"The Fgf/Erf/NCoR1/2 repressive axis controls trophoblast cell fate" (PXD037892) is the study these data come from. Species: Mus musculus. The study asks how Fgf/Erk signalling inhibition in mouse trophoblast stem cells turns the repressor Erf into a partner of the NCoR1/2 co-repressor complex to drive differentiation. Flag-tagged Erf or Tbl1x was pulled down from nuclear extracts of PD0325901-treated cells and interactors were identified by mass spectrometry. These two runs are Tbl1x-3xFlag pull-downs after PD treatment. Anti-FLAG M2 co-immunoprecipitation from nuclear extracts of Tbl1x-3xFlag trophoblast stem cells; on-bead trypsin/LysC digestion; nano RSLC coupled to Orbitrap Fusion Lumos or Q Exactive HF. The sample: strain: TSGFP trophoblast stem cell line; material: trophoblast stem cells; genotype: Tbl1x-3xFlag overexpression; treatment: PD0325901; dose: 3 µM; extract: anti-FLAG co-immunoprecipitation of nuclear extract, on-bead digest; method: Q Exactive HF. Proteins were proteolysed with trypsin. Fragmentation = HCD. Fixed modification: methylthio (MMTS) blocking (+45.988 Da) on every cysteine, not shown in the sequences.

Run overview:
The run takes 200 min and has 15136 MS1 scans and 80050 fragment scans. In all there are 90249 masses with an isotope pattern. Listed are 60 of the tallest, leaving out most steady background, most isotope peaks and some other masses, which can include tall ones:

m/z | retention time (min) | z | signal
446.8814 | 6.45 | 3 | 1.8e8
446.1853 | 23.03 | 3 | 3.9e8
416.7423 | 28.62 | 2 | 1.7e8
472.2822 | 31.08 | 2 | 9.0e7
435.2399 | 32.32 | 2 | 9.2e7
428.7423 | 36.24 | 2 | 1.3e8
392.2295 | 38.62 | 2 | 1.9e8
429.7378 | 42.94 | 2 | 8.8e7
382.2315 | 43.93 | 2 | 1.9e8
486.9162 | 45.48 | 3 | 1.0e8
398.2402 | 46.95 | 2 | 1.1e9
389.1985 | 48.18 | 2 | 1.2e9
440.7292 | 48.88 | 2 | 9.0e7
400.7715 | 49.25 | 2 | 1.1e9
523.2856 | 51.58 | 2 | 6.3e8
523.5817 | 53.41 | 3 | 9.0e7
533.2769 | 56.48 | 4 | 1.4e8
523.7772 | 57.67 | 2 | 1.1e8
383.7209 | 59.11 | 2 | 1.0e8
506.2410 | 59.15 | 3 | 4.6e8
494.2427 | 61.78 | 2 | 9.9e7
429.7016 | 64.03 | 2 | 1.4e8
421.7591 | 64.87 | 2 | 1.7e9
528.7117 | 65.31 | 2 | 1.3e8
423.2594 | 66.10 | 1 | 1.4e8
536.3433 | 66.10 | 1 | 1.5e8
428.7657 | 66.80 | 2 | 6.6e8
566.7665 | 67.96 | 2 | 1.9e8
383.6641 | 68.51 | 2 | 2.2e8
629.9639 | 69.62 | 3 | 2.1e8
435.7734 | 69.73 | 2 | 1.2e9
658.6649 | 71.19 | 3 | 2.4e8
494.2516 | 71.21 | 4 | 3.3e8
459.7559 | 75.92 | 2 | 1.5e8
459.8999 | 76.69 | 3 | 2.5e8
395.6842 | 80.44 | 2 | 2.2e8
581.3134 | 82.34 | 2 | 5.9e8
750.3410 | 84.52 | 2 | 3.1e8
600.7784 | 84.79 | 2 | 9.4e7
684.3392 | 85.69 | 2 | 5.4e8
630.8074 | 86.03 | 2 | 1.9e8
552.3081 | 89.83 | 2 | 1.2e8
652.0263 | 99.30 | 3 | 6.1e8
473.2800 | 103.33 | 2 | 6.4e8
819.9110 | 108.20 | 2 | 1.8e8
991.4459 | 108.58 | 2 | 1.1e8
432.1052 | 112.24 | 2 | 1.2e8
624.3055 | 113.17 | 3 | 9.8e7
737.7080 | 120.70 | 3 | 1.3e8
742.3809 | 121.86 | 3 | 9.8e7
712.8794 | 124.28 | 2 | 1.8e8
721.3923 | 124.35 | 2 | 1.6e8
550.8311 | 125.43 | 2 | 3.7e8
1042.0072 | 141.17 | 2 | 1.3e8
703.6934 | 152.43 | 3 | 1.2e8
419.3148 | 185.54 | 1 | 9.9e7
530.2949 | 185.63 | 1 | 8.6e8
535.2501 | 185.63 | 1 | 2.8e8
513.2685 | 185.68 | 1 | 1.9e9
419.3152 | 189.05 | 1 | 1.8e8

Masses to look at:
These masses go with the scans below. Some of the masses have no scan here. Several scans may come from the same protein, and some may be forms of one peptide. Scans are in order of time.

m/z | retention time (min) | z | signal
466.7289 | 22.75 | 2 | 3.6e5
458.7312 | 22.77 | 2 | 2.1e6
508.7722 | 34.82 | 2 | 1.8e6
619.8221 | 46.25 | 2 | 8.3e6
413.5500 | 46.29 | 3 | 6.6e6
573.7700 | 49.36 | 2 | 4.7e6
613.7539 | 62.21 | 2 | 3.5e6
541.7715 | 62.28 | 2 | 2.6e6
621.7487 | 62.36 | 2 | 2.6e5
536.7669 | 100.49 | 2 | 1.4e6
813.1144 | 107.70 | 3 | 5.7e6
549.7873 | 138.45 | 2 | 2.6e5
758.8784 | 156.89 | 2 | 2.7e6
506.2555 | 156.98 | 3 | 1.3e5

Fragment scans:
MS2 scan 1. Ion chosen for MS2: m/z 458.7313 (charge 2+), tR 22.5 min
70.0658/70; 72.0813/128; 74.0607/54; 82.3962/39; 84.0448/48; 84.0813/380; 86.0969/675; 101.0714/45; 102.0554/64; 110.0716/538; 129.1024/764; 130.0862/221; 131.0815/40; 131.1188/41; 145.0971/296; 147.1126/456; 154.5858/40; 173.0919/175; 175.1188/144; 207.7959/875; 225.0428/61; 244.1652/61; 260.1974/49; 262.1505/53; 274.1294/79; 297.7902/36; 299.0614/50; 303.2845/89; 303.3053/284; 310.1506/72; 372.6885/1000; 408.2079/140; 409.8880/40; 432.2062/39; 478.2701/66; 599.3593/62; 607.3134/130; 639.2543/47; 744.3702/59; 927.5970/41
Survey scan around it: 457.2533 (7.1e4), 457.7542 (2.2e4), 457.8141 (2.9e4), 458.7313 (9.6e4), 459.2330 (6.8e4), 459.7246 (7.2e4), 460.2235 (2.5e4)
Assignment: TAHEMSLK
Confidence: high
Source protein: Nuclear receptor corepressor 1 (Ncor1, Q60974)
Peak labels: 74.0607 is a1 | 84.0448 is imm(E-H2O) | 84.0813 is imm(K-NH3) | 86.0969 is imm(L/I) | 102.0554 is imm(E) | 110.0716 is imm(H) | 129.1024 is y1-H2O | 130.0862 is y1-NH3 | 145.0971 is a2 | 147.1126 is y1 | 173.0919 is b2 | 260.1974 is y2 | 310.1506 is b3 | 372.6885 is y6²⁺ | 408.2079 is y7²⁺ | 478.2701 is y4 | 607.3134 is y5 | 639.2543 is b6-H2O | 744.3702 is y6

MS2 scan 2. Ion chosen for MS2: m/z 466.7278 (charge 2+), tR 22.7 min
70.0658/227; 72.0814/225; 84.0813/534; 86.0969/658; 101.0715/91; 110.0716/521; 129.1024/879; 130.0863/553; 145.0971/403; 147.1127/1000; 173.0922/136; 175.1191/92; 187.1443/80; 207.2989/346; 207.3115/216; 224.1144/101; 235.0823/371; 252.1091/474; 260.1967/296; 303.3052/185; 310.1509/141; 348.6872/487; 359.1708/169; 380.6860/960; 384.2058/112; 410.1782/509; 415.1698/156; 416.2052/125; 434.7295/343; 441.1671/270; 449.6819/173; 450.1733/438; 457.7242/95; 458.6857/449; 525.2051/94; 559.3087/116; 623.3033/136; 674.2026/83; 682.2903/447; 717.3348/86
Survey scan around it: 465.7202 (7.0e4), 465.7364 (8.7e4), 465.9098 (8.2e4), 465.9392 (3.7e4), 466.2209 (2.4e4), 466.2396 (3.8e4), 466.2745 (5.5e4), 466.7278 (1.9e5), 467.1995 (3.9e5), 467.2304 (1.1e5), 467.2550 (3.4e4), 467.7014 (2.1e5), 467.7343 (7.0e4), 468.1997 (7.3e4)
Relative to scan 1, the neutral mass is about 15.99 Da heavier. Recurring here: scan 1's b2, b3, y1 and y2. Moved by the same mass, divided by the ion's charge: scan 1's y5 to 623.3033, y6²⁺ to 380.6860, y7²⁺ to 416.2052.
Assignment: TAHEM[Oxidation]SLK
Confidence: high
Source protein: Nuclear receptor corepressor 1 (Ncor1, Q60974)
Peak labels: 84.0813 is imm(K-NH3) | 86.0969 is imm(L/I) | 110.0716 is imm(H) | 129.1024 is y1-H2O | 130.0863 is y1-NH3 | 145.0971 is a2 | 147.1127 is y1 | 173.0922 is b2 | 260.1967 is y2 | 310.1509 is b3 | 348.6872 is y6-CH4SO²⁺ | 380.6860 is y6²⁺ | 384.2058 is y7-CH4SO²⁺ | 416.2052 is y7²⁺ | 434.7295 is p-CH4SO²⁺ | 457.7242 is p-H2O²⁺ | 559.3087 is y5-CH4SO | 623.3033 is y5

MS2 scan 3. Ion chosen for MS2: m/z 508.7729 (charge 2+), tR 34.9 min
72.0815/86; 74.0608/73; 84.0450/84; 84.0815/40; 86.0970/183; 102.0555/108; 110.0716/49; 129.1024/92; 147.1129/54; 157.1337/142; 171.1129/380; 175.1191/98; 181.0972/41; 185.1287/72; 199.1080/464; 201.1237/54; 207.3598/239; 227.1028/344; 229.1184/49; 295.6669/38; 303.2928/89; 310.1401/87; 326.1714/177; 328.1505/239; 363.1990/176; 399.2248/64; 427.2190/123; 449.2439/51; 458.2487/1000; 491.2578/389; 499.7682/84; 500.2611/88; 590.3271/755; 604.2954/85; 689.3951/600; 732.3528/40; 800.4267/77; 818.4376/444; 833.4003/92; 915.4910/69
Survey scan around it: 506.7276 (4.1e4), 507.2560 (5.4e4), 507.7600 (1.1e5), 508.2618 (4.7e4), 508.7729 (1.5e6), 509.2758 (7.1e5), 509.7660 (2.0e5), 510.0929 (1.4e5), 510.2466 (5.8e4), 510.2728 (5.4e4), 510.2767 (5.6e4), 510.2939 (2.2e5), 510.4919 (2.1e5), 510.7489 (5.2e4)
Assignment: TPEVVQSTR
Confidence: high
Source protein: Nuclear receptor corepressor 1 (Ncor1, Q60974)
Peak labels: 72.0815 is imm(V) | 74.0608 is a1 | 84.0450 is imm(E-H2O) | 102.0555 is imm(E) | 171.1129 is a2 | 175.1191 is y1 | 181.0972 is b2-H2O | 199.1080 is b2 | 201.1237 is internal-EV-CO | 227.1028 is internal-PE | 229.1184 is internal-EV | 295.6669 is y5²⁺ | 310.1401 is b3-H2O | 326.1714 is internal-PEV | 328.1505 is b3 | 363.1990 is y3 | 399.2248 is a4 | 427.2190 is b4 | 449.2439 is y8-H2O²⁺ | 458.2487 is y8²⁺ | 491.2578 is y4 | 499.7682 is p-H2O²⁺ | 500.2611 is p-NH3²⁺ | 590.3271 is y5 | 689.3951 is y6 | 800.4267 is y7-H2O | 818.4376 is y7 | 915.4910 is y8

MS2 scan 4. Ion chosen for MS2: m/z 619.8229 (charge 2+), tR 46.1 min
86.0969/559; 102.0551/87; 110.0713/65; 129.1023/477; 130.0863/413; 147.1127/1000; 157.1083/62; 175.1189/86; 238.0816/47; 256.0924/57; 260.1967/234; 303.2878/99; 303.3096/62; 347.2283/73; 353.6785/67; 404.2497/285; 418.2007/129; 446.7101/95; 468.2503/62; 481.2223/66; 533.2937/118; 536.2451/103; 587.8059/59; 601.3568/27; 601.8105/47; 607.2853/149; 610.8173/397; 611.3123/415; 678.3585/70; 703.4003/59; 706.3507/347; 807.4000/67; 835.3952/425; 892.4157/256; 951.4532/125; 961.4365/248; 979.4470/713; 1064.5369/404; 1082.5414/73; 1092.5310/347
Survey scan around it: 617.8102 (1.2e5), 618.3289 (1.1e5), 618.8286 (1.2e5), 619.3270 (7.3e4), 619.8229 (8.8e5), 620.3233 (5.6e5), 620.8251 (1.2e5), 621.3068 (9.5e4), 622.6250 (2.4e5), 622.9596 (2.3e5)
Assignment: RSYEAVEGSIK
Confidence: high
Source protein: Nuclear receptor corepressor 1 (Ncor1, Q60974)
Peak labels: 86.0969 is imm(L/I) | 102.0551 is imm(E) | 129.1023 is y1-H2O | 130.0863 is y1-NH3 | 147.1127 is y1 | 260.1967 is y2 | 347.2283 is y3 | 353.6785 is b6²⁺ | 404.2497 is y4 | 418.2007 is b7²⁺ | 446.7101 is b8²⁺ | 481.2223 is b9-H2O²⁺ | 533.2937 is y5 | 536.2451 is b4 | 607.2853 is b5 | 610.8173 is p-H2O²⁺ | 611.3123 is p-NH3²⁺ | 678.3585 is a6 | 703.4003 is y7 | 706.3507 is b6 | 807.4000 is a7 | 835.3952 is b7 | 892.4157 is b8 | 951.4532 is a9 | 961.4365 is b9-H2O | 979.4470 is b9 | 1064.5369 is a10 | 1082.5414 is y10 | 1092.5310 is b10

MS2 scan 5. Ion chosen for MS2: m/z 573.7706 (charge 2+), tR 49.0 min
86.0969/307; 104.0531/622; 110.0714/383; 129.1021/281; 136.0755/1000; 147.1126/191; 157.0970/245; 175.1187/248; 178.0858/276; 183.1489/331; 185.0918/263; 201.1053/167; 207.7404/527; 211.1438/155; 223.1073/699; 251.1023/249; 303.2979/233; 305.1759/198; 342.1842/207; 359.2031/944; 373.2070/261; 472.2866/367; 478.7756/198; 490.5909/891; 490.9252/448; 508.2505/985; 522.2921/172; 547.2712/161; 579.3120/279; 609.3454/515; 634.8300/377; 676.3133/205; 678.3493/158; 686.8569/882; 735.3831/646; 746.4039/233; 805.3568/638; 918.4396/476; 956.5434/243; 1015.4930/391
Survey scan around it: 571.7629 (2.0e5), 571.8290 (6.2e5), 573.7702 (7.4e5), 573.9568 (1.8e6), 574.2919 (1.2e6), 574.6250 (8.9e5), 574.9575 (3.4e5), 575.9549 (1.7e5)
Assignment: MPIEESSPEK
Confidence: high
Source protein: Nuclear receptor corepressor 1 (Ncor1, Q60974)
Peak labels: 86.0969 is imm(L/I) | 104.0531 is imm(M) | 129.1021 is y1-H2O | 147.1126 is y1 | 201.1053 is a2 | 342.1842 is b3 | 373.2070 is y3 | 508.2505 is y9²⁺ | 547.2712 is y5 | 676.3133 is y6 | 805.3568 is y7 | 918.4396 is y8 | 1015.4930 is y9

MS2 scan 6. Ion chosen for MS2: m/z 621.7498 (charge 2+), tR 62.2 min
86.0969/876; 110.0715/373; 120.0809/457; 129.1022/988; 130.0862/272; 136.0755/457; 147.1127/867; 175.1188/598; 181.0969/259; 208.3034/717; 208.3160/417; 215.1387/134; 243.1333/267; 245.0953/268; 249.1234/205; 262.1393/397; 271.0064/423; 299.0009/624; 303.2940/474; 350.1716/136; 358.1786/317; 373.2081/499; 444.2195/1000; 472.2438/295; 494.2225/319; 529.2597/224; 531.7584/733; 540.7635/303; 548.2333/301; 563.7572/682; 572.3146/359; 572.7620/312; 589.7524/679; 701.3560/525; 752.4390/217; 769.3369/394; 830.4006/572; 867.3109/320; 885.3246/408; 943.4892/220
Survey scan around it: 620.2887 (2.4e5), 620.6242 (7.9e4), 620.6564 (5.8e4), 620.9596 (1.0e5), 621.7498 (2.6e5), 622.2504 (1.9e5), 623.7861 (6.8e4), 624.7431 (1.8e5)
Assignment: M[Oxidation]PIEESS[Phospho]PEK
Confidence: medium
Also possible: M[Oxidation]PIEES[Phospho]SPEK - very low
The peaks do not settle the modification site.
Source protein: Nuclear receptor corepressor 1 (Ncor1, Q60974)
Peak labels (top candidate): 86.0969 is imm(L/I) | 129.1022 is y1-H2O | 130.0862 is y1-NH3 | 147.1127 is y1 | 181.0969 is b2-CH4SO | 245.0953 is b2 | 358.1786 is b3 | 373.2081 is y3 | 529.2597 is y5-H3PO4 | 548.2333 is y9²⁺ | 572.7620 is p-H3PO4²⁺ | 589.7524 is p-CH4SO²⁺ | 867.3109 is y7-H2O | 885.3246 is y7

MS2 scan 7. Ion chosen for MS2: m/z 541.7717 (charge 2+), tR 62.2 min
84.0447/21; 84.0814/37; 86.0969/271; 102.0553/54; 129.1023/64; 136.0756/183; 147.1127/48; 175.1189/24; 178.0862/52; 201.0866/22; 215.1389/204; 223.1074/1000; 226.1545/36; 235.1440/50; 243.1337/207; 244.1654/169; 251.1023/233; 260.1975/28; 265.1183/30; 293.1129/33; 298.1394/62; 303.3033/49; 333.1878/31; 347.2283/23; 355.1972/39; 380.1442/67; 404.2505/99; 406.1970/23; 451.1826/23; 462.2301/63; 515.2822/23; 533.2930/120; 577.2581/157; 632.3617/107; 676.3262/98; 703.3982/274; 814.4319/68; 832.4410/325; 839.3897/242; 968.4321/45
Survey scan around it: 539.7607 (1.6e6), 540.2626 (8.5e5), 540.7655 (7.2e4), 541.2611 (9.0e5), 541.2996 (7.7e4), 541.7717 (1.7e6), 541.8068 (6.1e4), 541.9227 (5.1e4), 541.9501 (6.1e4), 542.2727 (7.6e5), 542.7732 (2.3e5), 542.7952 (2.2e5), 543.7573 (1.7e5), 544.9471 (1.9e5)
Compared with scan 4, this peptide measures about 156.10 Da lighter. Shared peaks include scan 4's y1, y2, y3, y4, y5 and y7. Shifted by that mass: scan 4's b4 to 380.1442 (b3 here), b5 to 451.1826 (b4 here).
Assignment: SYEAVEGSIK
Confidence: high
Source protein: Nuclear receptor corepressor 1 (Ncor1, Q60974)
Peak labels: 84.0447 is imm(E-H2O) | 84.0814 is imm(K-NH3) | 86.0969 is imm(L/I) | 102.0553 is imm(E) | 129.1023 is y1-H2O | 136.0756 is imm(Y) | 147.1127 is y1 | 201.0866 is internal-EA | 223.1074 is a2 | 251.1023 is b2 | 260.1975 is y2 | 265.1183 is internal-YE-CO | 293.1129 is internal-YE | 347.2283 is y3 | 380.1442 is b3 | 404.2505 is y4 | 451.1826 is b4 | 515.2822 is y5-H2O | 533.2930 is y5 | 632.3617 is y6 | 703.3982 is y7 | 814.4319 is y8-H2O | 832.4410 is y8

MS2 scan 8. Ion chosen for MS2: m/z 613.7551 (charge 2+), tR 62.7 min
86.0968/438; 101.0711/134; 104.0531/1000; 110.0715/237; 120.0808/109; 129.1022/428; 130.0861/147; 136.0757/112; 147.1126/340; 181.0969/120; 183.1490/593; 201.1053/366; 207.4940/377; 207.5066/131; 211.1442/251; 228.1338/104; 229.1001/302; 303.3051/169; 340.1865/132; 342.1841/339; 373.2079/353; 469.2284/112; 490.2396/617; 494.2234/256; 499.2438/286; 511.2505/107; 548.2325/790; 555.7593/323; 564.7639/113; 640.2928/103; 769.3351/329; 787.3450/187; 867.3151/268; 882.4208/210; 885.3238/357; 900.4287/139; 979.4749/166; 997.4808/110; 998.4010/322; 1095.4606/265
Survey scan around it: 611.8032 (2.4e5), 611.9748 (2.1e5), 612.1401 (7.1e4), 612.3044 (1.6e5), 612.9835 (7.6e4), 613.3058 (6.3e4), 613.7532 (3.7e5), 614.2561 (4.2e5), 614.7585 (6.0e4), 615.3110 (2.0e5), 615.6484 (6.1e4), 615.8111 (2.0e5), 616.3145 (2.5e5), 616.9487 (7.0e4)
Relative to scan 5, this peptide measures about 79.97 Da heavier. Recurring here: scan 5's b3, y1 and y3. Moved by the same mass, divided by the ion's charge: that scan's y7 to 885.3238, y8 to 998.4010, y9 to 1095.4606, y9²⁺ to 548.2325.
Assignment: MPIEESS[Phospho]PEK
Confidence: medium
Also possible: MPIEES[Phospho]SPEK - very low
The peaks do not settle the modification site.
Source protein: Nuclear receptor corepressor 1 (Ncor1, Q60974)
Peak labels (top candidate): 86.0968 is imm(L/I) | 104.0531 is imm(M) | 129.1022 is y1-H2O | 130.0861 is y1-NH3 | 147.1126 is y1 | 183.1490 is internal-PI-CO | 201.1053 is a2 | 211.1442 is internal-PI | 229.1001 is b2 | 340.1865 is internal-PIE | 342.1841 is b3 | 373.2079 is y3 | 469.2284 is internal-PIEE | 499.2438 is y9-H3PO4²⁺ | 548.2325 is y9²⁺ | 564.7639 is p-H3PO4²⁺ | 787.3450 is y7-H3PO4 | 867.3151 is y7-H2O | 885.3238 is y7 | 900.4287 is y8-H3PO4 | 997.4808 is y9-H3PO4 | 998.4010 is y8 | 1095.4606 is y9

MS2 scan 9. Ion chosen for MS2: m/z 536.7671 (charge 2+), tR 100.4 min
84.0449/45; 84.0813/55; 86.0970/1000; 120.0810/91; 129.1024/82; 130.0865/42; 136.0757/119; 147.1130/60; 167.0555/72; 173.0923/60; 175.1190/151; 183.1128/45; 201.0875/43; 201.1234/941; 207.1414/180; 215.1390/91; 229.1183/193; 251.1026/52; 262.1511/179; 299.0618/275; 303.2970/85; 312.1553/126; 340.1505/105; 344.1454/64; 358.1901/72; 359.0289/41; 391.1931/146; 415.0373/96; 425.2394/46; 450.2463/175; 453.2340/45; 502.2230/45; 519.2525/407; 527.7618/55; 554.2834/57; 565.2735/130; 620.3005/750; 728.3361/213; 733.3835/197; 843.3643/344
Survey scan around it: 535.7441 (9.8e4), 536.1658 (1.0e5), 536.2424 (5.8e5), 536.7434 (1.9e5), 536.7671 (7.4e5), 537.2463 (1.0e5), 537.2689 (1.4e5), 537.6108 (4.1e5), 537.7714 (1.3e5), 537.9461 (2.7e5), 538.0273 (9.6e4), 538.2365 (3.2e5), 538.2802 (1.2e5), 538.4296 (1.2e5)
Assignment: [Gln->pyro-Glu]-QDILTQESR
Confidence: high
Source protein: Nuclear receptor corepressor 1 (Ncor1, Q60974)
Peak labels: 84.0449 is a1 | 86.0970 is imm(L/I) | 175.1190 is y1 | 201.1234 is internal-DI-CO | 215.1390 is internal-LT | 229.1183 is internal-DI | 262.1511 is y2 | 312.1553 is a3 | 340.1505 is b3 | 358.1901 is y6-H2O²⁺ | 391.1931 is y3 | 425.2394 is a4 | 453.2340 is b4 | 502.2230 is y4-NH3 | 519.2525 is y4 | 527.7618 is p-H2O²⁺ | 554.2834 is b5 | 620.3005 is y5 | 733.3835 is y6

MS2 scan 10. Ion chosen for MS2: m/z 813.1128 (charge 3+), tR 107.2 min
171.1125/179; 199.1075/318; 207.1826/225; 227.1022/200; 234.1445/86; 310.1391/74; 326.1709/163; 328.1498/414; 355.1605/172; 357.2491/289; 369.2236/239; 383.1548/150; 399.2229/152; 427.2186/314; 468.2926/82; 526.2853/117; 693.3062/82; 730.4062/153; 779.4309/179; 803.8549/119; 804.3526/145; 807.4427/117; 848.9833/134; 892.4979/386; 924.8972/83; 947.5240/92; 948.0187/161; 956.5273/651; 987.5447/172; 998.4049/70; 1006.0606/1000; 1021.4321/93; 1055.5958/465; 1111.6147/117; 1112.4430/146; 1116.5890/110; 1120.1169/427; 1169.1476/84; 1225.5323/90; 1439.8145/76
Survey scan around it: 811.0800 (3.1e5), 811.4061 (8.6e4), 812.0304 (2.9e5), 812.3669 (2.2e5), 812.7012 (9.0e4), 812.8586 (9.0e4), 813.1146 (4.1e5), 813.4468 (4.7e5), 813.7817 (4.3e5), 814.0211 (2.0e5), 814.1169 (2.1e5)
Compared with scan 3, this peptide measures about 1420.79 Da heavier. Recurring here: scan 3's b2, b3 and b4. Shifted by that mass, divided by the ion's charge: scan 3's y5²⁺ to 1006.0606 (y19²⁺ here).
Assignment: TPEVVQSTRPIIEGSISQGTPIK
Confidence: high
Source protein: Nuclear receptor corepressor 1 (Ncor1, Q60974)
Peak labels: 171.1125 is a2 | 199.1075 is b2 | 227.1022 is internal-PE | 310.1391 is b3-H2O | 326.1709 is internal-PEV | 328.1498 is b3 | 357.2491 is y3 | 399.2229 is a4 | 427.2186 is b4 | 468.2926 is internal-TRPI | 526.2853 is b5 | 730.4062 is y7 | 779.4309 is y22³⁺ | 807.4427 is p-NH3³⁺ | 848.9833 is y16²⁺ | 892.4979 is y17²⁺ | 947.5240 is y18-H2O²⁺ | 948.0187 is y18-NH3²⁺ | 956.5273 is y18²⁺ | 987.5447 is y10 | 1006.0606 is y19²⁺ | 1055.5958 is y20²⁺ | 1116.5890 is y11 | 1120.1169 is y21²⁺ | 1439.8145 is y14

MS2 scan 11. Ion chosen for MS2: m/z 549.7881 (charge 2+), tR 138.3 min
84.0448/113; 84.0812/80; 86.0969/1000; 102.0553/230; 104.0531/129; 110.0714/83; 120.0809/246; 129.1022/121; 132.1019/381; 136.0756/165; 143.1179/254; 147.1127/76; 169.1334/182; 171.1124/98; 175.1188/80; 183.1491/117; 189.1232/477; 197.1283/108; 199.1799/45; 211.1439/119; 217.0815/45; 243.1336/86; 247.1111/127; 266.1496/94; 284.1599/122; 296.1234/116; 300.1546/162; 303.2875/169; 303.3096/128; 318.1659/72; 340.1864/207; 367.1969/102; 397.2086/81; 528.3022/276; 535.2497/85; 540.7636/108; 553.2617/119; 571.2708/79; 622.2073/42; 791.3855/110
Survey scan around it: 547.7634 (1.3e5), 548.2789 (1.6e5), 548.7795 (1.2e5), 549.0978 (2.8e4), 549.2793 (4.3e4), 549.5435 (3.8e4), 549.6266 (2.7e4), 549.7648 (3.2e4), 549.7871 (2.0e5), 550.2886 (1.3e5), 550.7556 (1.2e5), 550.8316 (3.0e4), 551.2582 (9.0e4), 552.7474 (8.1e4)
Assignment: ESPVSAPLEGL
Confidence: high
Source protein: Nuclear receptor corepressor 1 (Ncor1, Q60974)
Peak labels: 84.0448 is imm(E-H2O) | 86.0969 is imm(L/I) | 102.0553 is a1 | 132.1019 is y1 | 169.1334 is internal-PV-CO | 171.1124 is y2-H2O | 183.1491 is internal-PL-CO | 189.1232 is y2 | 197.1283 is internal-PV | 211.1439 is internal-PL | 217.0815 is b2 | 243.1336 is internal-LE | 266.1496 is internal-SPV-H2O | 284.1599 is internal-SPV | 296.1234 is b3-H2O | 300.1546 is y3-H2O | 318.1659 is y3 | 340.1864 is internal-PLE | 397.2086 is internal-PLEG | 528.3022 is y5 | 553.2617 is b6-H2O | 571.2708 is b6

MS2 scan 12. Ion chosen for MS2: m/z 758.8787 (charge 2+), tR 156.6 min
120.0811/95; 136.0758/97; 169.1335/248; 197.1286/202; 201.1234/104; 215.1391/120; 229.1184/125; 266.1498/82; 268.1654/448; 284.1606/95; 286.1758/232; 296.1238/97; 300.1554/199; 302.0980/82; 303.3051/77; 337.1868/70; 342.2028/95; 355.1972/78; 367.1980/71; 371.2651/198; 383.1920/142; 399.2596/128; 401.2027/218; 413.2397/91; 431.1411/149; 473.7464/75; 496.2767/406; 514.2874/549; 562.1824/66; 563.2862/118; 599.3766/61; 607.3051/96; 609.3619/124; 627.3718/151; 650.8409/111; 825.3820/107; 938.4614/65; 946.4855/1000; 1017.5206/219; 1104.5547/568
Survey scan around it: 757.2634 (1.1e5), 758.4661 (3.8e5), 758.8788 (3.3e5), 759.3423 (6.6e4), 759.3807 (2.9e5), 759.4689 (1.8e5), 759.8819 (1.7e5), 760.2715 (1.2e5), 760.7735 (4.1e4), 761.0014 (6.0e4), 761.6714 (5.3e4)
Assignment: ESPVSAPLEGLICR
Confidence: fairly high
Source protein: Nuclear receptor corepressor 1 (Ncor1, Q60974)
Peak labels: 266.1498 is internal-SPV-H2O | 284.1606 is internal-SPV | 296.1238 is b3-H2O | 300.1554 is internal-LEG | 355.1972 is internal-PVSA | 413.2397 is internal-LEGL | 473.7464 is y8²⁺ | 607.3051 is y5 | 650.8409 is y12²⁺ | 946.4855 is y8 | 1017.5206 is y9 | 1104.5547 is y10

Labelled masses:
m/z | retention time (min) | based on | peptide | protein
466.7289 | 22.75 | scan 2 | TAHEM[Oxidation]SLK | Ncor1
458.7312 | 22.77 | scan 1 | TAHEMSLK | Ncor1
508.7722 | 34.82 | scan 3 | TPEVVQSTR | Ncor1
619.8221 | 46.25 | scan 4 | RSYEAVEGSIK | Ncor1
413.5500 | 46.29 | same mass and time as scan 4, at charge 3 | RSYEAVEGSIK | Ncor1
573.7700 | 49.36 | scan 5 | MPIEESSPEK | Ncor1
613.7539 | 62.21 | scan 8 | MPIEESS[Phospho]PEK (site uncertain) | Ncor1
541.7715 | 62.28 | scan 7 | SYEAVEGSIK | Ncor1
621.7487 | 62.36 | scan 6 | M[Oxidation]PIEESS[Phospho]PEK (site uncertain) | Ncor1
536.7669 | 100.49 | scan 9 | [Gln->pyro-Glu]-QDILTQESR | Ncor1
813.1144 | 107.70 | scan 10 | TPEVVQSTRPIIEGSISQGTPIK | Ncor1
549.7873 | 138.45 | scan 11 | ESPVSAPLEGL | Ncor1
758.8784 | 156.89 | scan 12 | ESPVSAPLEGLICR | Ncor1
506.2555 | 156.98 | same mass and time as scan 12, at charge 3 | ESPVSAPLEGLICR | Ncor1

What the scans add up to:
- Scans 1, 2, 3, 4, 5, 6, 7, 8, 9, 10, 11 and 12: 9 peptides of Nuclear receptor corepressor 1 (Ncor1, Q60974). These scans cover residues 1201-1210, 1248-1266, 1273-1286, 1368-1376 and 1378-1400 of its 2453 residues.